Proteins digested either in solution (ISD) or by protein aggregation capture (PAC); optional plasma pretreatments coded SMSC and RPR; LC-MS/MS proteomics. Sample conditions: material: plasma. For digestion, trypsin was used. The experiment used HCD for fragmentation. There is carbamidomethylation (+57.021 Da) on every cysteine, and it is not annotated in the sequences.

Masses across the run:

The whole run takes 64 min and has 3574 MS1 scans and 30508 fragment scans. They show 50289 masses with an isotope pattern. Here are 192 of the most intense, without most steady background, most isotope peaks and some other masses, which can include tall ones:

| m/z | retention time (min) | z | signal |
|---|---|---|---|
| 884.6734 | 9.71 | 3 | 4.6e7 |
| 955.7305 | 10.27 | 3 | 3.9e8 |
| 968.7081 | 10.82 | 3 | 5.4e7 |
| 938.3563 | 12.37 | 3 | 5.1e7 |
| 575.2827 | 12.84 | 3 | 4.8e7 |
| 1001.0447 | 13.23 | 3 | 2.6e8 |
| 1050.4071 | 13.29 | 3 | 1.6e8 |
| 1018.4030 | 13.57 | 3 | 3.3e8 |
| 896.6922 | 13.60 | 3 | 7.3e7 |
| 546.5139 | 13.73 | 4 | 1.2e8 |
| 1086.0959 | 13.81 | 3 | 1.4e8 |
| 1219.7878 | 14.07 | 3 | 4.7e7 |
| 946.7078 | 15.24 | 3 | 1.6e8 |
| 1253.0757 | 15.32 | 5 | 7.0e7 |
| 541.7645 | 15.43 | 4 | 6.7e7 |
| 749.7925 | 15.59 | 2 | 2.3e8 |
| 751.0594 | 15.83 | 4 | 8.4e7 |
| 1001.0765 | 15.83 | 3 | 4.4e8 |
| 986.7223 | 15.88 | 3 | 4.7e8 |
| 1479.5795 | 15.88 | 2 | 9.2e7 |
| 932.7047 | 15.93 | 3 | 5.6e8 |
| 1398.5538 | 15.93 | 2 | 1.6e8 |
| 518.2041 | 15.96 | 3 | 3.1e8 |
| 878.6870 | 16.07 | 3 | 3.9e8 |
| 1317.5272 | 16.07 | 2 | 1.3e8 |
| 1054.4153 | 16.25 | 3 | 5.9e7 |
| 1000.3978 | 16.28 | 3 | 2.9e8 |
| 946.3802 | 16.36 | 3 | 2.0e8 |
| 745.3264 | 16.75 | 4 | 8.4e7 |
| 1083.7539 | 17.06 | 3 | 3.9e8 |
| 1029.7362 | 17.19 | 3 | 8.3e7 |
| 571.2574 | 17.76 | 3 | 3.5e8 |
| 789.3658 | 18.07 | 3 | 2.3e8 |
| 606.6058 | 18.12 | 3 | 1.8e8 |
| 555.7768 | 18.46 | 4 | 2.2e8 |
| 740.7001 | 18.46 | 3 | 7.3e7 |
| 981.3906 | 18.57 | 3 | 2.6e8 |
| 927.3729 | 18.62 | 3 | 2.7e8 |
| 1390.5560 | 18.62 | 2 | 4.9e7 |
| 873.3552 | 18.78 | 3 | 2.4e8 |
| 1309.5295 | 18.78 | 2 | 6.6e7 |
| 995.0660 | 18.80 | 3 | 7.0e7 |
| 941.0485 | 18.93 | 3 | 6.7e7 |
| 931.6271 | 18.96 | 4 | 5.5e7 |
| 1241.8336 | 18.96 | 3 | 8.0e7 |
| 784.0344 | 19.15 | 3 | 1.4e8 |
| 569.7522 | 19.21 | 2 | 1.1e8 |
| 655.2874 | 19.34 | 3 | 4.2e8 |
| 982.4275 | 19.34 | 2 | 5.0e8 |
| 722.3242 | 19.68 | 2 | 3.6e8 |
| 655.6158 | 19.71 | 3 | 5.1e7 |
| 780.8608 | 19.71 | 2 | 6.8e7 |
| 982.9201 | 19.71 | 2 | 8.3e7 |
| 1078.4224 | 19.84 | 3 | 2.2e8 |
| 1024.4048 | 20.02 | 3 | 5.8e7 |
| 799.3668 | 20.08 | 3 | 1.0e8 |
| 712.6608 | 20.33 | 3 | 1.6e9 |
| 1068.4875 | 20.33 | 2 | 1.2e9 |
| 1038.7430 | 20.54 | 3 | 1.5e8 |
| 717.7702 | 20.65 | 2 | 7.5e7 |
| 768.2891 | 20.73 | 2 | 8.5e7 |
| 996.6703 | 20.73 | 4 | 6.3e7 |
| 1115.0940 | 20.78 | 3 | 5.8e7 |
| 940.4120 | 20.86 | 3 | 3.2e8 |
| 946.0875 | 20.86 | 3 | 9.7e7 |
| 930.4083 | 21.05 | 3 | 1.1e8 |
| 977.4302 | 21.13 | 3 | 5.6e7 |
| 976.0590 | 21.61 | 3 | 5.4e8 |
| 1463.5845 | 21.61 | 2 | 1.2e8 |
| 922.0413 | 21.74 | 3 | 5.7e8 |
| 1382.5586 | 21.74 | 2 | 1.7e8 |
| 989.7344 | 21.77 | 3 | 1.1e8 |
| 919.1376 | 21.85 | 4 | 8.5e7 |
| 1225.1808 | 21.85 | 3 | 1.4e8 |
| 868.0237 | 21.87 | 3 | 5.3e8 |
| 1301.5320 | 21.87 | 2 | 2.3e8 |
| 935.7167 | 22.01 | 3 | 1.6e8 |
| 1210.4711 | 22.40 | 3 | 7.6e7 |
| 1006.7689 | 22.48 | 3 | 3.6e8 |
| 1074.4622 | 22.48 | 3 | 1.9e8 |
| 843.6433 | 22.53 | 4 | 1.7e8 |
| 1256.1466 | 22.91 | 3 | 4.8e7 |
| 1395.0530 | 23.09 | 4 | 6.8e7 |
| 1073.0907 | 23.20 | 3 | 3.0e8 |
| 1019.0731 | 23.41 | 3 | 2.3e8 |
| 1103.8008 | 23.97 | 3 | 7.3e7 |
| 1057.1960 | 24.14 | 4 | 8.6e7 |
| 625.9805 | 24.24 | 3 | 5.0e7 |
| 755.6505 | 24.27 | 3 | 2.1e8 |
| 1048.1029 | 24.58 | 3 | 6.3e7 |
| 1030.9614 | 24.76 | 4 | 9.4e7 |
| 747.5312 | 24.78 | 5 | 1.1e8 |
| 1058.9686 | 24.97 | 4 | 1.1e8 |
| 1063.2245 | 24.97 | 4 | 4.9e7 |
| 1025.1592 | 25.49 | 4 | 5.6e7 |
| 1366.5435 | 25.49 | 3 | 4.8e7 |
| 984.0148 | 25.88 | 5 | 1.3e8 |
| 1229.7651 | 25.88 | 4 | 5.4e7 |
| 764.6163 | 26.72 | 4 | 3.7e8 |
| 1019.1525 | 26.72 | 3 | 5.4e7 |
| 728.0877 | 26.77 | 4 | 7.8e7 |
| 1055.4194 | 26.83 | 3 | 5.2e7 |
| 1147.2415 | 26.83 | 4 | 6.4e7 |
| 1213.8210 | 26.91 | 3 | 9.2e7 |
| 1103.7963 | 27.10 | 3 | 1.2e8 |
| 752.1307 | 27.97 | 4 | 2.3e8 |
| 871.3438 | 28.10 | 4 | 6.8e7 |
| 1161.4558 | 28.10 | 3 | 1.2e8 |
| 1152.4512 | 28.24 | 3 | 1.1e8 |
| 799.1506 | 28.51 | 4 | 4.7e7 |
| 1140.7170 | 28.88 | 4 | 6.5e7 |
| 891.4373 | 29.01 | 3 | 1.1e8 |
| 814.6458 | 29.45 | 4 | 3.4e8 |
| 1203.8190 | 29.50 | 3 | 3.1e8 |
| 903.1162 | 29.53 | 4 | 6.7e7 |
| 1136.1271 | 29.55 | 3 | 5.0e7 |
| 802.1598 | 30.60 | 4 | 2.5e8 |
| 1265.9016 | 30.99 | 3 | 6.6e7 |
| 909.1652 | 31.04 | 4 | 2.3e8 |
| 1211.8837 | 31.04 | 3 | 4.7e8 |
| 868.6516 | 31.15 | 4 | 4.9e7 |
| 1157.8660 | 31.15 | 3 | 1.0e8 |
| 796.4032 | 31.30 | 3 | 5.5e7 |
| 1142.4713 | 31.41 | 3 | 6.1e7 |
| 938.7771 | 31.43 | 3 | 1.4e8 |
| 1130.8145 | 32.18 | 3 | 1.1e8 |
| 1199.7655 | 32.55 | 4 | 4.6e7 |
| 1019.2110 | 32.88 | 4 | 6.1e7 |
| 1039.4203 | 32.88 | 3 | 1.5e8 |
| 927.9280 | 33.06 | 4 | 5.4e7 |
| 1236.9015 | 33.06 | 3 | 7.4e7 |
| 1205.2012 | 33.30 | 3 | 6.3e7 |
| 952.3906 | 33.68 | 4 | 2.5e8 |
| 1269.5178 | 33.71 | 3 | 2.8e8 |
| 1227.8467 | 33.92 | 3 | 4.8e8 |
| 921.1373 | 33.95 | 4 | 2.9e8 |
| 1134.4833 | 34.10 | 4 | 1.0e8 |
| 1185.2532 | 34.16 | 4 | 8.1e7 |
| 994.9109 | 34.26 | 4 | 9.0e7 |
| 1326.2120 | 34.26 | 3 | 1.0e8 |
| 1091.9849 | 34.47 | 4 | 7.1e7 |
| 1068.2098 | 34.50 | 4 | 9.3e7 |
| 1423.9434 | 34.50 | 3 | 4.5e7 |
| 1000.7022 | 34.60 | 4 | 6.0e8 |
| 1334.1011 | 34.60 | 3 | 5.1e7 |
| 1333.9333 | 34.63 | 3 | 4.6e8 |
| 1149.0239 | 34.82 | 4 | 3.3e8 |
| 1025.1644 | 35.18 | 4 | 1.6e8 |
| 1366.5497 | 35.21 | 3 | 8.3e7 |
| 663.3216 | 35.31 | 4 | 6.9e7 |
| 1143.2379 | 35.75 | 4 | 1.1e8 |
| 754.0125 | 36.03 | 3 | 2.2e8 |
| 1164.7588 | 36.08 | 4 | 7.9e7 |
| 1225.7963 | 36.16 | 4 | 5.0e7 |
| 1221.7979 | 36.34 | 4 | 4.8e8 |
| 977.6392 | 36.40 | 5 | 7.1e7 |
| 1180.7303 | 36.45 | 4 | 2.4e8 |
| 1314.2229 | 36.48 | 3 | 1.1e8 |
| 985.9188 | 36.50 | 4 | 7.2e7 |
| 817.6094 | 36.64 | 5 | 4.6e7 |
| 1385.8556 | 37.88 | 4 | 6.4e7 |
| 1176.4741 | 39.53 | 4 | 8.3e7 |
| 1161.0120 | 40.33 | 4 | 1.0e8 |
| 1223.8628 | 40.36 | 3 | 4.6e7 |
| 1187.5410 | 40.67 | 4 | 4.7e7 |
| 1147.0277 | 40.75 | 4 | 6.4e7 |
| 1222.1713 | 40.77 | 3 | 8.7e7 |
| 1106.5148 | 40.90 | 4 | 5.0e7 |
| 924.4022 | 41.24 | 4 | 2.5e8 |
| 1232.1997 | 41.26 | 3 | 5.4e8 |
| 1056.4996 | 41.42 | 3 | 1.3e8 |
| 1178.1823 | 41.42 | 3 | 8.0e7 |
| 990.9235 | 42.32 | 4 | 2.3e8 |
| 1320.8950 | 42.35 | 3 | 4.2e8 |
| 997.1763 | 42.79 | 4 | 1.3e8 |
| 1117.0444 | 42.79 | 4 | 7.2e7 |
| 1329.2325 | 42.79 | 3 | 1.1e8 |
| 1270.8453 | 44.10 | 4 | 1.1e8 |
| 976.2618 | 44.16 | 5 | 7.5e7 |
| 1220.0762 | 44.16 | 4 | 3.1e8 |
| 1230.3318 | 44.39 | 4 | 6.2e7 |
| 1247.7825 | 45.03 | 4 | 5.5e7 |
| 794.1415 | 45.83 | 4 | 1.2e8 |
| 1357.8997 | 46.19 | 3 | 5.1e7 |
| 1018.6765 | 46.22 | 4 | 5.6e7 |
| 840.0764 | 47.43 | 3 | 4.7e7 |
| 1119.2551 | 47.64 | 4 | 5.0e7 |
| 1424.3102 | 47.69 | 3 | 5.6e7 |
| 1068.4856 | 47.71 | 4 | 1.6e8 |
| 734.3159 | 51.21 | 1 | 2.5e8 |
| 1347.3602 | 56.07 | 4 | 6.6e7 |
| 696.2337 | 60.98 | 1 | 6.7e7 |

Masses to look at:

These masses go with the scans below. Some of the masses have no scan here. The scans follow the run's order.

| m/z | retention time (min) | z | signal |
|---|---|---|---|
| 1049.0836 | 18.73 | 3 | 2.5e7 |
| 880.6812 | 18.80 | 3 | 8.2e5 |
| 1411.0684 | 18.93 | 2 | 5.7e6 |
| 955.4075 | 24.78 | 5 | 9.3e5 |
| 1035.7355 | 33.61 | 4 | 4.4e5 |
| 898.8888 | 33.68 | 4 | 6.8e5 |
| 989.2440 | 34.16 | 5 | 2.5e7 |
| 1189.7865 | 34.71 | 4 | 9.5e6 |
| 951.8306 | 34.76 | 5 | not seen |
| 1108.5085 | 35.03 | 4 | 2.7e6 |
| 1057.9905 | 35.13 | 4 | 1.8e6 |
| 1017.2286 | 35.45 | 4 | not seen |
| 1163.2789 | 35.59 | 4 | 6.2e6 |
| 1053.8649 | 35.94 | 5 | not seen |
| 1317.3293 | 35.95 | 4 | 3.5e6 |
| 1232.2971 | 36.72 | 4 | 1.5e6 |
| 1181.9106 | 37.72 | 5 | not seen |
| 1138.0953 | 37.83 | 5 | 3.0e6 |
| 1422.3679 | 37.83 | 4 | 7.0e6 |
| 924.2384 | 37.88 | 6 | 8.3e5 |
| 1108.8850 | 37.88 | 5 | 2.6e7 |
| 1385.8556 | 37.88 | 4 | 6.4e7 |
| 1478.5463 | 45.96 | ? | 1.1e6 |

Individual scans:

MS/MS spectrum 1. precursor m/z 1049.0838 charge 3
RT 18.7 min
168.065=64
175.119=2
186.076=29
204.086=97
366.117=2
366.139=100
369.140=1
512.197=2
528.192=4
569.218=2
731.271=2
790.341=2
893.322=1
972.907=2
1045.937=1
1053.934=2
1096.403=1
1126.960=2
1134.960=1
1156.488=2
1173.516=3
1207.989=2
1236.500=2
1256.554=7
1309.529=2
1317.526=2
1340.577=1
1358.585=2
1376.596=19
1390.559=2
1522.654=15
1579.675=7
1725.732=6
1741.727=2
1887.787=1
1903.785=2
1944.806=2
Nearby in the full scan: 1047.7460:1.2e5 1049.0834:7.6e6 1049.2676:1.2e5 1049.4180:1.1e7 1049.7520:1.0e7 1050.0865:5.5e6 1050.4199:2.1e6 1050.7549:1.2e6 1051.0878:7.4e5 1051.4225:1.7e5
Best hit: no peptide assigned

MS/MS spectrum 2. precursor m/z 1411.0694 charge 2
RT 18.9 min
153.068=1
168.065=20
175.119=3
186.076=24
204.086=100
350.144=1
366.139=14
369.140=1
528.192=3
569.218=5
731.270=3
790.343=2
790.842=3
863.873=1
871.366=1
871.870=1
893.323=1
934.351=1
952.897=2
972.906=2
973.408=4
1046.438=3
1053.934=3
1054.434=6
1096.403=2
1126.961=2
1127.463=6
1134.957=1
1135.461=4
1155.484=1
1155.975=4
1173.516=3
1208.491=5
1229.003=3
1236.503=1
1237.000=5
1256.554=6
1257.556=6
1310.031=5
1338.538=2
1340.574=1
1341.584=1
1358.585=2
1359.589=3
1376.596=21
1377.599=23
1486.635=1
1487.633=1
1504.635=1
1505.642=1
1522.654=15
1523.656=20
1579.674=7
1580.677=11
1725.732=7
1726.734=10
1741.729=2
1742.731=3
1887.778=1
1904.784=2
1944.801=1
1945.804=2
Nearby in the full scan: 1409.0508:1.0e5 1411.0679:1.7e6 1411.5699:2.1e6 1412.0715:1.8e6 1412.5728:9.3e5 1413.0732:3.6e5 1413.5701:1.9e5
Best hit: unidentified

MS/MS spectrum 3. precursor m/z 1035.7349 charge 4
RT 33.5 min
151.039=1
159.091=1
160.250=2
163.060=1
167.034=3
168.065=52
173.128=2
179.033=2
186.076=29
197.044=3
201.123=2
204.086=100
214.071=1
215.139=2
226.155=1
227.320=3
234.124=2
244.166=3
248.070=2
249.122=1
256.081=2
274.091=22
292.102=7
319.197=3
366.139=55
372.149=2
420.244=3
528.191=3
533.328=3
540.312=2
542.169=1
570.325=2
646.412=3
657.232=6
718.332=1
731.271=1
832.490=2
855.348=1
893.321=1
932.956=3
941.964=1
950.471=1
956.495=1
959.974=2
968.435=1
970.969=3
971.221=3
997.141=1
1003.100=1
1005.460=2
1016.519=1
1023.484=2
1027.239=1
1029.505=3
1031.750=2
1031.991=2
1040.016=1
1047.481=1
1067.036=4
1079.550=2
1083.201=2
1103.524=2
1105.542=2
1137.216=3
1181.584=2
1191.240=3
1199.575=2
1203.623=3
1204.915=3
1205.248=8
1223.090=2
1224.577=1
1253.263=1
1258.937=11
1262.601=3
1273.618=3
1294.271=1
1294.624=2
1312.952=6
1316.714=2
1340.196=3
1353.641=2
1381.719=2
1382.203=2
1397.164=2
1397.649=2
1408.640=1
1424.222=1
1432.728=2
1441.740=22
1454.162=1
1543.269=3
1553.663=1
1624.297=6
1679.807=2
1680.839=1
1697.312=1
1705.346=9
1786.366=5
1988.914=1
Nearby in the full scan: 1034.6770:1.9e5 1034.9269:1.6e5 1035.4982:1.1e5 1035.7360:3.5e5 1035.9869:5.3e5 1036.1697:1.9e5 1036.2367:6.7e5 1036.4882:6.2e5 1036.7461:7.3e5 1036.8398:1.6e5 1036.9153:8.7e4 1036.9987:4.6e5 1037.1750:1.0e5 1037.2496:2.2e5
Best hit: MVSHHNLTTGATLINEQWLLTTAK plus an N-glycan near 1461 Da; its composition is open
Posterior probability: 0.90
Next best: none in contention
Ions assigned: imm(W) = 159.091, ox HexNAc-2H2O = 168.065, ox HexNAc-H2O = 186.076, y2-NH3 = 201.123, ox HexNAc = 204.086, internal LT = 215.139, y3 = 319.197, ox HexHexNAc = 366.139, internal NEQ = 372.149, y4 = 420.244, ox Hex2HexNAc = 528.191, y5 = 533.328, y6 = 646.412, y7 = 832.490, Y3^3 = 1083.201, Y4^3 = 1137.216, Y5^3 = 1191.240, y10 = 1203.623, y11 = 1316.714, Y0^2 = 1340.196, Y1^2 = 1441.740, Y2^2 = 1543.269, Y3^2 = 1624.297, Y5^2 = 1786.366

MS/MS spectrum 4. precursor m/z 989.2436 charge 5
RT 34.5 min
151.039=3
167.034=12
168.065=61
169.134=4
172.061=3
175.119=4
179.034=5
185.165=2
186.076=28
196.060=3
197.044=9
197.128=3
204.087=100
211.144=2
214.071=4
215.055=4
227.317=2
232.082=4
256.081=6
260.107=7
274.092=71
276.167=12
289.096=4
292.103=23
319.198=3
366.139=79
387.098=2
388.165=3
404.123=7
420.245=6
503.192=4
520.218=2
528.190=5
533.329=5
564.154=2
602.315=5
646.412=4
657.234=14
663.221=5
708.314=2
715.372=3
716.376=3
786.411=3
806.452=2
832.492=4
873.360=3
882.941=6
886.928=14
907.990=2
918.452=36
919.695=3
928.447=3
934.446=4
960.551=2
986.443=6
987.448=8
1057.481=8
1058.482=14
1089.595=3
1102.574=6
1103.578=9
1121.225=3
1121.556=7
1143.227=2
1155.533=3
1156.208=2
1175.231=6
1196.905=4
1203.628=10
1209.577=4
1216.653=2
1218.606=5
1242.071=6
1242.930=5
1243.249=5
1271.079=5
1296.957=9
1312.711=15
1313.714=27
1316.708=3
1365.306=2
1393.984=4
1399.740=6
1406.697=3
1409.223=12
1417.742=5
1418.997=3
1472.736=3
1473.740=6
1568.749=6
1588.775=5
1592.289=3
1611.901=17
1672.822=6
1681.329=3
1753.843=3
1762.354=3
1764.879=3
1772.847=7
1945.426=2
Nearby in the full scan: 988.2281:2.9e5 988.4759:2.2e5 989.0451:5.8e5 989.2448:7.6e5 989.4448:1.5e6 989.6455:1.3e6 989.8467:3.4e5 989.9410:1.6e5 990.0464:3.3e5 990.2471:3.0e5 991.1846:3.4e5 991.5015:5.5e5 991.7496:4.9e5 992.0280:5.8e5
Best hit: unknown

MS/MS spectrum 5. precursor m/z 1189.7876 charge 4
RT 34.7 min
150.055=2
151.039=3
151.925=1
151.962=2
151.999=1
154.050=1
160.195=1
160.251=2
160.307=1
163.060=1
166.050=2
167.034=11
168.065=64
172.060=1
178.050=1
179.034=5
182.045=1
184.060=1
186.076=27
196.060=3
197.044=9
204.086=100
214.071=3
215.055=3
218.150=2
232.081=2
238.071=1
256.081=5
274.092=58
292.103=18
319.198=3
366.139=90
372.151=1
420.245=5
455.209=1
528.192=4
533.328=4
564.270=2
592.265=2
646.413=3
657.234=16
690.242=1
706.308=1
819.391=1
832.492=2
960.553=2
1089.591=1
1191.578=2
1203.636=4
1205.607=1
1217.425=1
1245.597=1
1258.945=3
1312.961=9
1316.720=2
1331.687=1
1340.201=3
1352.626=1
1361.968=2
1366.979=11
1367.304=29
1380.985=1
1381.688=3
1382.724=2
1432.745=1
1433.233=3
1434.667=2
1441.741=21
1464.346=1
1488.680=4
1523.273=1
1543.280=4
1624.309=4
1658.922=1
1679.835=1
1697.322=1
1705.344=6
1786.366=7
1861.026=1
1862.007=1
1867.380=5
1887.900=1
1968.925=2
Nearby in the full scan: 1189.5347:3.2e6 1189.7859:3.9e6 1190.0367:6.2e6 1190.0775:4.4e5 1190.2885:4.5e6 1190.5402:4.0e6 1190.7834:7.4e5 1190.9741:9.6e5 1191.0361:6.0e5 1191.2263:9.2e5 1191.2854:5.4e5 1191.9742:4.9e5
Best hit: MVSHHN[Glycan:HexNAc4Hex6NeuAc1]LTTGATLINEQWLLTTAK as its M+1 isotope
Posterior probability: 0.90
Next best: none in contention
Ions assigned: ox HexNAc-2H2O = 168.065, ox HexNAc-H2O = 186.076, ox HexNAc = 204.086, y2 = 218.150, ox NeuAc-H2O = 274.092, ox NeuAc = 292.103, y3 = 319.198, ox HexHexNAc = 366.139, internal NEQ = 372.151, y4 = 420.245, b4 = 455.209, ox Hex2HexNAc = 528.192, y5 = 533.328, a5 = 564.270, b5 = 592.265, y6 = 646.413, ox HexHexNAcNeuAc = 657.234, b6 = 706.308, b7 = 819.391, y7 = 832.492, y8 = 960.553, y9 = 1089.591, y10 = 1203.636, y11 = 1316.720, Y0^2 = 1340.201, Y1^2 = 1441.741, Y2^2 = 1543.280, Y3^2 = 1624.309, y15 = 1658.922, Y4^2 = 1705.344, Y5^2 = 1786.366

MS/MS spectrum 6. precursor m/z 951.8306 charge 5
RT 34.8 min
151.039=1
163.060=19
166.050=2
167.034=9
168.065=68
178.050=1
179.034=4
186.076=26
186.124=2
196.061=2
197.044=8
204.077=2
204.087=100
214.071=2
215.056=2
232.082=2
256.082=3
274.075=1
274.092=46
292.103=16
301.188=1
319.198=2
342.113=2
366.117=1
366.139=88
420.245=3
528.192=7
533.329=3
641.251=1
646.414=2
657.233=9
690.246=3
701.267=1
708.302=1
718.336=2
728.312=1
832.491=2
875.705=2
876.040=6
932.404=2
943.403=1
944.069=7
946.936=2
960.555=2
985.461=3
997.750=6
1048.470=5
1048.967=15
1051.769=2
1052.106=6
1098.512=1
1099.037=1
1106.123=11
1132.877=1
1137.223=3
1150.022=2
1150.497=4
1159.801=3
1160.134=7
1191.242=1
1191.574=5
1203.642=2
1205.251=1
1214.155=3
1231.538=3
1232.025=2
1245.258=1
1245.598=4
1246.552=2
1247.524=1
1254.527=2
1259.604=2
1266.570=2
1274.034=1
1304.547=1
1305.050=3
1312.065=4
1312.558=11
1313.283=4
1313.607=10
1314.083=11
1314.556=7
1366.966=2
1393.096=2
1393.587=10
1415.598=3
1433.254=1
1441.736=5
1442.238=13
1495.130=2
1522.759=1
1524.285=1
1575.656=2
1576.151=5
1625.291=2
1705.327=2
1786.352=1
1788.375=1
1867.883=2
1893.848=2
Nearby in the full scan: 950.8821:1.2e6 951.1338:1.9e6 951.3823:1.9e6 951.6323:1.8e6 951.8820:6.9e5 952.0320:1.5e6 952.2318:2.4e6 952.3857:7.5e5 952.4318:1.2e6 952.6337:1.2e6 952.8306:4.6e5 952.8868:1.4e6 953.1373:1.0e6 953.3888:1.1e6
Best hit: unidentified

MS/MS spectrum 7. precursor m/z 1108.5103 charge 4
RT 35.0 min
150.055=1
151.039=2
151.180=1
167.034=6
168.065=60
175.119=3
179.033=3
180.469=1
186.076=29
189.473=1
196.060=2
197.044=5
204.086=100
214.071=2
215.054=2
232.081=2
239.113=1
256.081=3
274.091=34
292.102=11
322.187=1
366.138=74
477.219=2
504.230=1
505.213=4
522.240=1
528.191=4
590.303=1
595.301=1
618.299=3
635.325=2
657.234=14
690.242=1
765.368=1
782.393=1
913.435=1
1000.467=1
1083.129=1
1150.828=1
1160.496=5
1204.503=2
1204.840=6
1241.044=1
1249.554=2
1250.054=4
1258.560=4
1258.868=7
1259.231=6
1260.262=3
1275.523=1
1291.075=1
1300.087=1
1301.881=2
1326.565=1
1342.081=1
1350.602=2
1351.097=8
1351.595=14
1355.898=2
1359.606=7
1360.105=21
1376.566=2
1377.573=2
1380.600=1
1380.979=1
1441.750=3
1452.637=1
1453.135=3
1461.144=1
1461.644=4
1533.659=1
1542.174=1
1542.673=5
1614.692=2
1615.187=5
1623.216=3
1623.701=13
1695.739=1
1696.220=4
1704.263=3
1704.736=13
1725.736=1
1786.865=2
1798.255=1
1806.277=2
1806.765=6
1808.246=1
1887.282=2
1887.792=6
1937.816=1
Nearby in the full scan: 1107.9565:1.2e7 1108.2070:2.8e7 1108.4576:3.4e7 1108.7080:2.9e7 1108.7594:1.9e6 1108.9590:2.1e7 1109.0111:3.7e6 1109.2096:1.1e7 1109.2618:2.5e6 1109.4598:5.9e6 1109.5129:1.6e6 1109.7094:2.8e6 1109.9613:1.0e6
Best hit: no confident match

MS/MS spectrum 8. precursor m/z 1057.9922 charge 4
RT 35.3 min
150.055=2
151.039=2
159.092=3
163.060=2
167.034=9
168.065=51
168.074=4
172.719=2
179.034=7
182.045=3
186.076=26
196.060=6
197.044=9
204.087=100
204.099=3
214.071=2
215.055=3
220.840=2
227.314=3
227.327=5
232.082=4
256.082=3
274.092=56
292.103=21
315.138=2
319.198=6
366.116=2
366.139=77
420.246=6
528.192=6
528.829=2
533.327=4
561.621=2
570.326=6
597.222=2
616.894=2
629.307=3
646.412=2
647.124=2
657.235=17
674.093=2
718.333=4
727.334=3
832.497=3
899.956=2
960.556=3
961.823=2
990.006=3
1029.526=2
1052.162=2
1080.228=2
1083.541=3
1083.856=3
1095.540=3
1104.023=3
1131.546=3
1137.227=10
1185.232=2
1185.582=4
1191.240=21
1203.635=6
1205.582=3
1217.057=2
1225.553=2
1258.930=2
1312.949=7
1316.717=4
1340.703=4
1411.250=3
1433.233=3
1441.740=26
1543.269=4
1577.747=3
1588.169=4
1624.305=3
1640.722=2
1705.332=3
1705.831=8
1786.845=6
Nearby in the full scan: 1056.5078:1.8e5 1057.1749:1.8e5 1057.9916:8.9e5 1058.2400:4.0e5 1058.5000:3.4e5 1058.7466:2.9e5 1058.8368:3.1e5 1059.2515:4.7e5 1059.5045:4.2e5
Best hit: MVSHHN[Glycan:HexNAc3Hex4NeuAc1]LTTGATLINEQWLLTTAK as its M+1 isotope
Posterior probability: 0.90
Next best: none in contention
Ions assigned: imm(W) = 159.092, ox HexNAc-2H2O = 168.065, ox HexNAc-H2O = 186.076, ox HexNAc = 204.087, ox NeuAc-H2O = 274.092, ox NeuAc = 292.103, y3 = 319.198, ox HexHexNAc = 366.139, y4 = 420.246, ox Hex2HexNAc = 528.192, y5 = 533.327, y6 = 646.412, ox HexHexNAcNeuAc = 657.235, y7 = 832.497, y8 = 960.556, b11-H2O = 1131.546, Y4^3 = 1137.227, Y5^3 = 1191.240, y10 = 1203.635, y11 = 1316.717, Y1^2 = 1441.740, Y2^2 = 1543.269, Y3^2 = 1624.305, Y4^2 = 1705.332, Y4^2 M+1 = 1705.831

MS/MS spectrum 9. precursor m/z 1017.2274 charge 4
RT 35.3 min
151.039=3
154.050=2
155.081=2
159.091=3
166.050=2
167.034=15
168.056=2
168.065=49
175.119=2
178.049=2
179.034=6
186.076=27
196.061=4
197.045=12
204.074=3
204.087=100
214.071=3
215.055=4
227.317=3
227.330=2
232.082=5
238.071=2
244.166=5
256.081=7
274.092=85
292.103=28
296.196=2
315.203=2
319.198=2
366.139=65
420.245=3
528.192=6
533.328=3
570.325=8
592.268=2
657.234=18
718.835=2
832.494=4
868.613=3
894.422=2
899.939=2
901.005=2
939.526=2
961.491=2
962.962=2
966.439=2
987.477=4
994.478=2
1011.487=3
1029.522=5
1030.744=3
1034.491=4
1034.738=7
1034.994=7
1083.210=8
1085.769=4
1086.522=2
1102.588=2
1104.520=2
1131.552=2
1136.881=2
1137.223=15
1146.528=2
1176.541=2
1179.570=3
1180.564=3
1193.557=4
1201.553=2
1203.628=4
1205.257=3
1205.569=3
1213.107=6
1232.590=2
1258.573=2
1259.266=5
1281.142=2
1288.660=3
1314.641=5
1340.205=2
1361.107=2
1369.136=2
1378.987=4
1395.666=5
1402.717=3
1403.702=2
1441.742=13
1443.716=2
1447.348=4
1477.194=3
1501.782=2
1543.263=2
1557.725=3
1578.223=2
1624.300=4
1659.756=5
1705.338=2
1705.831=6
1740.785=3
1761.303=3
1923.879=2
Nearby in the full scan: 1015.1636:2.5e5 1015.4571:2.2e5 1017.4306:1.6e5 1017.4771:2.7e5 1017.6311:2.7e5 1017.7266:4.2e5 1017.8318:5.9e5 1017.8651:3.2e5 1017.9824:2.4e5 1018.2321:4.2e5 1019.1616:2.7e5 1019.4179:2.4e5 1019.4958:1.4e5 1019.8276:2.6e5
Best hit: MVSHHN[Glycan:HexNAc3Hex3NeuAc1]LTTGATLINEQWLLTTAK
Posterior probability: 0.90
Next best: none in contention
Ions assigned: imm(W) = 159.091, ox HexNAc-2H2O = 168.065, ox HexNAc-H2O = 186.076, ox HexNAc = 204.087, ox NeuAc-H2O = 274.092, ox NeuAc = 292.103, y3 = 319.198, ox HexHexNAc = 366.139, y4 = 420.245, ox Hex2HexNAc = 528.192, y5 = 533.328, b5 = 592.268, ox HexHexNAcNeuAc = 657.234, y7 = 832.494, Y1^3 = 961.491, Y3^3 = 1083.210, Y4^3 = 1137.223, y10 = 1203.628, b12-H2O = 1232.590, Y0^2 = 1340.205, Y1^2 = 1441.742, Y2^2 = 1543.263, Y3^2 = 1624.300, Y4^2 = 1705.338, Y4^2 M+1 = 1705.831

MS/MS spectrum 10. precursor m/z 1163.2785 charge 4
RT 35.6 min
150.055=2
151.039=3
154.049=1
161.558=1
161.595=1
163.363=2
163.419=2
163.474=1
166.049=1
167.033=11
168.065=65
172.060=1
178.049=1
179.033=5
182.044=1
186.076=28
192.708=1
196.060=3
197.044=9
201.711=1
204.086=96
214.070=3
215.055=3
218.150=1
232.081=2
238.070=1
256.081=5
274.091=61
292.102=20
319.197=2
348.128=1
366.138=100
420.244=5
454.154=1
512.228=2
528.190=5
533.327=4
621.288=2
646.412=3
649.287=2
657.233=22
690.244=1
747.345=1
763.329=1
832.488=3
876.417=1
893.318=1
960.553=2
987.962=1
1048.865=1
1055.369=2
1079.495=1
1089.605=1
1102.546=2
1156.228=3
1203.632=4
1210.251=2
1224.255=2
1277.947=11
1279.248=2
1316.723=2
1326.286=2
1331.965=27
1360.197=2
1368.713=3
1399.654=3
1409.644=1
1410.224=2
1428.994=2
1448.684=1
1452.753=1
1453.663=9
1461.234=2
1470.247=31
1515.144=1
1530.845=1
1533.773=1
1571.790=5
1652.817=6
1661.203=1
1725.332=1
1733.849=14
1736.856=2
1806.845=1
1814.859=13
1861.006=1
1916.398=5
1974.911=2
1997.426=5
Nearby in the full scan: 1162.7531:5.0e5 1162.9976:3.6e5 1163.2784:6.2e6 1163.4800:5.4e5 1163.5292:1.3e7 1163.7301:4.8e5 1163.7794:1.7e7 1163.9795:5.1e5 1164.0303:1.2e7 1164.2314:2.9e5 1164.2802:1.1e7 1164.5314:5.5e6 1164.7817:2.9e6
Best hit: no confident match

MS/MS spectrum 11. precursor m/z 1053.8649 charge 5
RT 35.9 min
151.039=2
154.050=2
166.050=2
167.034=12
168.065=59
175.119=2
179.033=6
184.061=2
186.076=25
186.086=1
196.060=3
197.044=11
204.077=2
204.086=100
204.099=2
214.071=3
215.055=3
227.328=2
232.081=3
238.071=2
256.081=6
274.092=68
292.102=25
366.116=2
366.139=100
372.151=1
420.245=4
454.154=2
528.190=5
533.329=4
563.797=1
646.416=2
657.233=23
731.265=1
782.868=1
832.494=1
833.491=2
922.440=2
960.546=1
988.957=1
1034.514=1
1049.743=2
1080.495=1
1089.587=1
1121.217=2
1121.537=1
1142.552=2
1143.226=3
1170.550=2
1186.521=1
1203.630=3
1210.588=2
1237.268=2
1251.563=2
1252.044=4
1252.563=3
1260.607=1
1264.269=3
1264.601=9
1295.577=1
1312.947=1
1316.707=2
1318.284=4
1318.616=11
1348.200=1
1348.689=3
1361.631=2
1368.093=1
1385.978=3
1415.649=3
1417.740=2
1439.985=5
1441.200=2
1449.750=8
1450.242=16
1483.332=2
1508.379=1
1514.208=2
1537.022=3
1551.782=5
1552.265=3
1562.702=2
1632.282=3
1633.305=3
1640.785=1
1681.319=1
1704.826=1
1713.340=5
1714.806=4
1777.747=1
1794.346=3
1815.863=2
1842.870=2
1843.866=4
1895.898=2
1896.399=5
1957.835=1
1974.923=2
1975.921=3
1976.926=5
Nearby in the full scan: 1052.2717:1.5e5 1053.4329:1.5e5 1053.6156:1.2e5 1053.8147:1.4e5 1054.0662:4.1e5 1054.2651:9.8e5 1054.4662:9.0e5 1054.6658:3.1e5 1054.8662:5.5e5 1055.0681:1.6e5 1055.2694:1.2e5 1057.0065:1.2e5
Best hit: M[Oxidation]VSHHN[Glycan:HexNAc5Hex6NeuAc2]LTTGATLINEQWLLTTAK
Posterior probability: 0.90
Next best: none in contention
Ions assigned: ox HexNAc-2H2O = 168.065, ox HexNAc-H2O = 186.076, ox HexNAc = 204.086, ox NeuAc-H2O = 274.092, ox NeuAc = 292.102, ox HexHexNAc = 366.139, internal NEQ = 372.151, y4 = 420.245, ox Hex2HexNAc = 528.190, y5 = 533.329, y6 = 646.416, ox HexHexNAcNeuAc = 657.233, y7 = 832.494, y8 = 960.546, Y2^3 = 1034.514, y9 = 1089.587, Y4^3 = 1142.552, y10 = 1203.630, y11 = 1316.707, Y0^2 = 1348.200, Y1^2 = 1449.750, Y1^2 M+1 = 1450.242, Y3^2 = 1632.282, Y4^2 = 1713.340, Y5^2 = 1794.346

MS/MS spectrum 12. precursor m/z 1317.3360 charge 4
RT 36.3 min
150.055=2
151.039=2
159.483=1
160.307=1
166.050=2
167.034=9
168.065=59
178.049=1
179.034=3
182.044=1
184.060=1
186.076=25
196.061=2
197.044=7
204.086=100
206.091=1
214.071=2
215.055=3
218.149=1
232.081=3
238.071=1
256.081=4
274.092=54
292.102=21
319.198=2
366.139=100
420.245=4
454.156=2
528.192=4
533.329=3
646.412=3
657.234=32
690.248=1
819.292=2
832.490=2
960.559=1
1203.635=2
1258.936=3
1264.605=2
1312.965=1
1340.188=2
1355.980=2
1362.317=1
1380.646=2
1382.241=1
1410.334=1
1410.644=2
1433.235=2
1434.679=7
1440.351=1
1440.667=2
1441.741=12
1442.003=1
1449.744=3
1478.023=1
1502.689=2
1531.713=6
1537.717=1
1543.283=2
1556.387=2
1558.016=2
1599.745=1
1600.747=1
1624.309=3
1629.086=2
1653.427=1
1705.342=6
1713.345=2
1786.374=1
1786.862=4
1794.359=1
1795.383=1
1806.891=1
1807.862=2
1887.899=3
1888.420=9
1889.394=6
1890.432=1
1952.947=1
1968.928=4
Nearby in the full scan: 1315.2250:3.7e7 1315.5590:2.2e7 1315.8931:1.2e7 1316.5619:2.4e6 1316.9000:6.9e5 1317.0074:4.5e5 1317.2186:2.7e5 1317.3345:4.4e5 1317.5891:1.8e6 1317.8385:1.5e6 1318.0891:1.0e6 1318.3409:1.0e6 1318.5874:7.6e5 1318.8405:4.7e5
Best hit: MVSHHNLTTGATLINEQWLLTTAK with an N-glycan of about 2587 Da, composition not settled
Posterior probability: 0.90
Next best: none in contention
Ions assigned: ox HexNAc-2H2O = 168.065, ox HexNAc-H2O = 186.076, ox HexNAc = 204.086, y2 = 218.149, ox NeuAc-H2O = 274.092, ox NeuAc = 292.102, y3 = 319.198, ox HexHexNAc = 366.139, y4 = 420.245, ox Hex2HexNAc = 528.192, y5 = 533.329, y6 = 646.412, ox HexHexNAcNeuAc = 657.234, y7 = 832.490, y8 = 960.559, y10 = 1203.635, Y0^2 = 1340.188, Y1^2 = 1441.741, Y2^2 = 1543.283, Y3^2 = 1624.309, Y4^2 = 1705.342

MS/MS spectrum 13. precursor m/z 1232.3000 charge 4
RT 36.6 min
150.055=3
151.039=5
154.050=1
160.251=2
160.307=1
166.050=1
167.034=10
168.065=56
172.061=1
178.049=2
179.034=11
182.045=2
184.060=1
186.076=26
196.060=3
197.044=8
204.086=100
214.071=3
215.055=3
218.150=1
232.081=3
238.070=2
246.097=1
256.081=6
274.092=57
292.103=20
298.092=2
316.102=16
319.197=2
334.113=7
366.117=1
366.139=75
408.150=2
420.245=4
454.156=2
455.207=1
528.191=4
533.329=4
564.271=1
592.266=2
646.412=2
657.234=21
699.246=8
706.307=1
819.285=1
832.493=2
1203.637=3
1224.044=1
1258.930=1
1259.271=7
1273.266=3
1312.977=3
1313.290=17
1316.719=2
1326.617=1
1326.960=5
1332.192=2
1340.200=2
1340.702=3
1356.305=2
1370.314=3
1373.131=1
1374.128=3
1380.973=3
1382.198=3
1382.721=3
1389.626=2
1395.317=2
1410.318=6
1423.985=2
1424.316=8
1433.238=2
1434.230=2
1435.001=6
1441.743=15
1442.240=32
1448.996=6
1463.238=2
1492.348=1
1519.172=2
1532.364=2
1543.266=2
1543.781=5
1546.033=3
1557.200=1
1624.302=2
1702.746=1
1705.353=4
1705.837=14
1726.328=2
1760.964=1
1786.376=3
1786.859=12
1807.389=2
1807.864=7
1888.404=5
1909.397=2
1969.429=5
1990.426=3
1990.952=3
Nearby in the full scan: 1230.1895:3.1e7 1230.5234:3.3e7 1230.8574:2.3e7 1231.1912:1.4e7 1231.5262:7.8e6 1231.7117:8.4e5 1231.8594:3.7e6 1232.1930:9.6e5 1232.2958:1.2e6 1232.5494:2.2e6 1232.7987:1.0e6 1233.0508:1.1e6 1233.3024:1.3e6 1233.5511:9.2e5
Best hit: MVSHHN[Glycan:HexNAc5Hex4NeuAc2]LTTGATLINEQWLLTTAK as its M+1 isotope
Posterior probability: 0.90
Next best: none in contention
Ions assigned: ox HexNAc-2H2O = 168.065, ox HexNAc-H2O = 186.076, ox HexNAc = 204.086, y2 = 218.150, ox NeuAc-H2O = 274.092, ox NeuAc = 292.103, y3 = 319.197, ox HexHexNAc = 366.139, y4 = 420.245, b4 = 455.207, ox Hex2HexNAc = 528.191, y5 = 533.329, a5 = 564.271, b5 = 592.266, y6 = 646.412, ox HexHexNAcNeuAc = 657.234, b6 = 706.307, y7 = 832.493, y10 = 1203.637, y11 = 1316.719, Y0^2 = 1340.200, Y0^2 M+1 = 1340.702, Y1^2 = 1441.743, Y1^2 M+1 = 1442.240, Y2^2 = 1543.266, Y2^2 M+1 = 1543.781, Y3^2 = 1624.302

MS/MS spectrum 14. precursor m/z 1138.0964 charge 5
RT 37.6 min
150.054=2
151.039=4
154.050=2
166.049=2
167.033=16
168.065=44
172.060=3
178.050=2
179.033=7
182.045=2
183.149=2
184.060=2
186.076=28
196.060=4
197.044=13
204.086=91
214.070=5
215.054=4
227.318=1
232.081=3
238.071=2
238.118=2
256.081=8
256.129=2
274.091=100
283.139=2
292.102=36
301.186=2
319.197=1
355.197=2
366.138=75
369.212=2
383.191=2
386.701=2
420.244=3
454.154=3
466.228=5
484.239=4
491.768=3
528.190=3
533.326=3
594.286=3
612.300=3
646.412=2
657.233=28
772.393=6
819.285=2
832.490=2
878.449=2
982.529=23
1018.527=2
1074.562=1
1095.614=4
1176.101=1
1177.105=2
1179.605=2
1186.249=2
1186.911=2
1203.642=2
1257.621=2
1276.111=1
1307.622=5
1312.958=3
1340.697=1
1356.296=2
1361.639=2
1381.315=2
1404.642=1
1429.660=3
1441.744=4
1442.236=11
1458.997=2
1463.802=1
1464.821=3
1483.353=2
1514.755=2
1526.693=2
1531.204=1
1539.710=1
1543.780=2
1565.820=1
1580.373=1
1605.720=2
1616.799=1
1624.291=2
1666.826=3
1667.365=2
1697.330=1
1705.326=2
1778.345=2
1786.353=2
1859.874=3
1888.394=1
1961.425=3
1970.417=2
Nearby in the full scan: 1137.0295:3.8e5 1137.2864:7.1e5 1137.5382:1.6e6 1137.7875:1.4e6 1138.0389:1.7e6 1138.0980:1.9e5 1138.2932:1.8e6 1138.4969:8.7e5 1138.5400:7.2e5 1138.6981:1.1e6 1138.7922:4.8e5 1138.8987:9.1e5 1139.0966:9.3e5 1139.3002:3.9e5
Best hit: MVSHHN[Glycan:HexNAc5Hex6Fuc1NeuAc3]LTTGATLINEQWLLTTAK
Posterior probability: 0.90
Next best: none in contention
Ions assigned: ox HexNAc-2H2O = 168.065, ox HexNAc-H2O = 186.076, ox HexNAc = 204.086, ox NeuAc-H2O = 274.091, ox NeuAc = 292.102, y3-H2O = 301.186, y3 = 319.197, ox HexHexNAc = 366.138, y4 = 420.244, ox Hex2HexNAc = 528.190, y5 = 533.326, y6 = 646.412, ox HexHexNAcNeuAc = 657.233, y7 = 832.490, y10 = 1203.642, Y1^2 = 1441.744, Y1^2 M+1 = 1442.236, Y1+Fuc^2 = 1514.755, Y3^2 = 1624.291, Y4^2 = 1705.326, Y5^2 = 1786.353

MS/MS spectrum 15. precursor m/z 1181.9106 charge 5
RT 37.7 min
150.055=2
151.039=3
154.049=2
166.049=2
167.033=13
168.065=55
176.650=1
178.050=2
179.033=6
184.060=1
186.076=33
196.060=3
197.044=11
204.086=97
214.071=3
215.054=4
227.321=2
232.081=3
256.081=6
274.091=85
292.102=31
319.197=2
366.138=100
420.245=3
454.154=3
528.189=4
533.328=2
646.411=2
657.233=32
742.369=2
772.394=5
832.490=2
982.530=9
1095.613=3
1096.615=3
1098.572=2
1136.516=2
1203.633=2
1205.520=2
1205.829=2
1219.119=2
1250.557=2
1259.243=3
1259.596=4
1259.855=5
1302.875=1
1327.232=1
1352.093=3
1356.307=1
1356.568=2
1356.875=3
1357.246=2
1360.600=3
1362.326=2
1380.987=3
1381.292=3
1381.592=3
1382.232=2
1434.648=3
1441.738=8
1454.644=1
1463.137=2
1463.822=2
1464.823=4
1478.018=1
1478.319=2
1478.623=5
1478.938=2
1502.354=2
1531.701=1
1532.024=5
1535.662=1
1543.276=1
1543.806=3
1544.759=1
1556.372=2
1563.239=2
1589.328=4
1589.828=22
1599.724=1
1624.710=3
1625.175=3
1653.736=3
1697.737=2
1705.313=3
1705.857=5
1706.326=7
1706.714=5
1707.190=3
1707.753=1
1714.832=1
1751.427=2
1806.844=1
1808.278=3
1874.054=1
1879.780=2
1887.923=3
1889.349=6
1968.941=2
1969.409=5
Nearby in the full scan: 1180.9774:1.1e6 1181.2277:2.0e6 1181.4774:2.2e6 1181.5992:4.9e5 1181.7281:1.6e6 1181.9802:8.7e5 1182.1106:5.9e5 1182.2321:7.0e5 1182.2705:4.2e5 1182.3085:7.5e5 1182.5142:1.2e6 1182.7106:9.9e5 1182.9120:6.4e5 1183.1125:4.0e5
Best hit: MVSHHN[Glycan:HexNAc6Hex7NeuAc3]LTTGATLINEQWLLTTAK
Posterior probability: 0.90
Next best: none in contention
Ions assigned: ox HexNAc-2H2O = 168.065, ox HexNAc-H2O = 186.076, ox HexNAc = 204.086, ox NeuAc-H2O = 274.091, ox NeuAc = 292.102, y3 = 319.197, ox HexHexNAc = 366.138, y4 = 420.245, ox Hex2HexNAc = 528.189, y5 = 533.328, y6 = 646.411, ox HexHexNAcNeuAc = 657.233, y7 = 832.490, y10 = 1203.633, Y1^2 = 1441.738, Y2^2 = 1543.276, Y4^2 = 1705.313

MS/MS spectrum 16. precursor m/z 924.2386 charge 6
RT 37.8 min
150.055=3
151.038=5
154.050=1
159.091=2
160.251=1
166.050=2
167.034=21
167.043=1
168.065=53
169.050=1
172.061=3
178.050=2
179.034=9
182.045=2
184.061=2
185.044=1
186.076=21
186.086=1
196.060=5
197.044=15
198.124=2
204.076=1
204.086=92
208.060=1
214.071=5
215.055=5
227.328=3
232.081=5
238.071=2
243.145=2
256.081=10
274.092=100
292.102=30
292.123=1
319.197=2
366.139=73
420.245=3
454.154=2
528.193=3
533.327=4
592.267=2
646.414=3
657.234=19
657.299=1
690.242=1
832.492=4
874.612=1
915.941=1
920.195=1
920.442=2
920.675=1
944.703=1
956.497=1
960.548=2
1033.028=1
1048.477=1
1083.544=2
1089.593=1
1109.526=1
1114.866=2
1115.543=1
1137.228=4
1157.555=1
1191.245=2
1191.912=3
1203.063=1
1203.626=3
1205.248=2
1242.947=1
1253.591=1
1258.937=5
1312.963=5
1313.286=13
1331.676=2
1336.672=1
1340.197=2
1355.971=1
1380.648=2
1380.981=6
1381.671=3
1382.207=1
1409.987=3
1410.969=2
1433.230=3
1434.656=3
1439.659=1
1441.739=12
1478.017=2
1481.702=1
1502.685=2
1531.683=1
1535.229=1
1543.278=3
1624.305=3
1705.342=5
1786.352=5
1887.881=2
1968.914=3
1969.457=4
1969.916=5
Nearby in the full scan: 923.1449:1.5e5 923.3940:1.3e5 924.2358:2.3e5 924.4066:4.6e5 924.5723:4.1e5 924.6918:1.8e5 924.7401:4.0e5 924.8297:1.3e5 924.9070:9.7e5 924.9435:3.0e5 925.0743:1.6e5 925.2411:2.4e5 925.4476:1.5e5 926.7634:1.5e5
Best hit: MVSHHN[Glycan:HexNAc5Hex6NeuAc3]LTTGATLINEQWLLTTAK
Posterior probability: 0.90
Next best: none in contention
Ions assigned: imm(W) = 159.091, ox HexNAc-2H2O = 168.065, ox HexNAc-H2O = 186.076, ox HexNAc = 204.086, ox NeuAc-H2O = 274.092, ox NeuAc = 292.102, y3 = 319.197, ox HexHexNAc = 366.139, y4 = 420.245, ox Hex2HexNAc = 528.193, y5 = 533.327, b5 = 592.267, y6 = 646.414, ox HexHexNAcNeuAc = 657.234, y7 = 832.492, b17-NH3^2 = 915.941, b8 = 920.442, y8 = 960.548, y9 = 1089.593, Y4^3 = 1137.228, Y5^3 = 1191.245, y10 = 1203.626, Y0^2 = 1340.197, Y1^2 = 1441.739, Y2^2 = 1543.278, Y3^2 = 1624.305, Y4^2 = 1705.342, Y5^2 = 1786.352

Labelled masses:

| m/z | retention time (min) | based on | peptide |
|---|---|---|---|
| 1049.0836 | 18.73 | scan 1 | not assigned |
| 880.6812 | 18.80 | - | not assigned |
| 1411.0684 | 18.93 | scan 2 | not assigned |
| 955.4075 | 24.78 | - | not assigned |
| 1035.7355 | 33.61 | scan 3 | MVSHHNLTTGATLINEQWLLTTAK, glycosylated (about 1461 Da of glycan, composition uncertain) |
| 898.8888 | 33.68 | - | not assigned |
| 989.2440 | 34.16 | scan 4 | not assigned |
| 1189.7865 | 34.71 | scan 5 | MVSHHN[Glycan:HexNAc4Hex6NeuAc1]LTTGATLINEQWLLTTAK as its M+1 isotope |
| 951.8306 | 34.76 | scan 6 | not assigned |
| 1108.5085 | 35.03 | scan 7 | not assigned |
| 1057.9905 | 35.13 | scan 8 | MVSHHN[Glycan:HexNAc3Hex4NeuAc1]LTTGATLINEQWLLTTAK as its M+1 isotope |
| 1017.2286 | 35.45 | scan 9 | MVSHHN[Glycan:HexNAc3Hex3NeuAc1]LTTGATLINEQWLLTTAK |
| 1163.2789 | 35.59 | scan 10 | not assigned |
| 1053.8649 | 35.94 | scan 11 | M[Oxidation]VSHHN[Glycan:HexNAc5Hex6NeuAc2]LTTGATLINEQWLLTTAK |
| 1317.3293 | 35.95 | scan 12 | MVSHHNLTTGATLINEQWLLTTAK with an N-glycan of about 2587 Da, composition not settled |
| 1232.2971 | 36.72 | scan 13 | MVSHHN[Glycan:HexNAc5Hex4NeuAc2]LTTGATLINEQWLLTTAK as its M+1 isotope |
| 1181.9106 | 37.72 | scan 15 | MVSHHN[Glycan:HexNAc6Hex7NeuAc3]LTTGATLINEQWLLTTAK |
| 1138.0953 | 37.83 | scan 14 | MVSHHN[Glycan:HexNAc5Hex6Fuc1NeuAc3]LTTGATLINEQWLLTTAK |
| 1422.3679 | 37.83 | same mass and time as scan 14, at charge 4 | MVSHHN[Glycan:HexNAc5Hex6Fuc1NeuAc3]LTTGATLINEQWLLTTAK |
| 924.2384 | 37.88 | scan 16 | MVSHHN[Glycan:HexNAc5Hex6NeuAc3]LTTGATLINEQWLLTTAK |
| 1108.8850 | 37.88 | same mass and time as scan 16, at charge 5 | MVSHHN[Glycan:HexNAc5Hex6NeuAc3]LTTGATLINEQWLLTTAK |
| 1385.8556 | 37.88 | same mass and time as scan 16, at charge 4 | MVSHHN[Glycan:HexNAc5Hex6NeuAc3]LTTGATLINEQWLLTTAK |
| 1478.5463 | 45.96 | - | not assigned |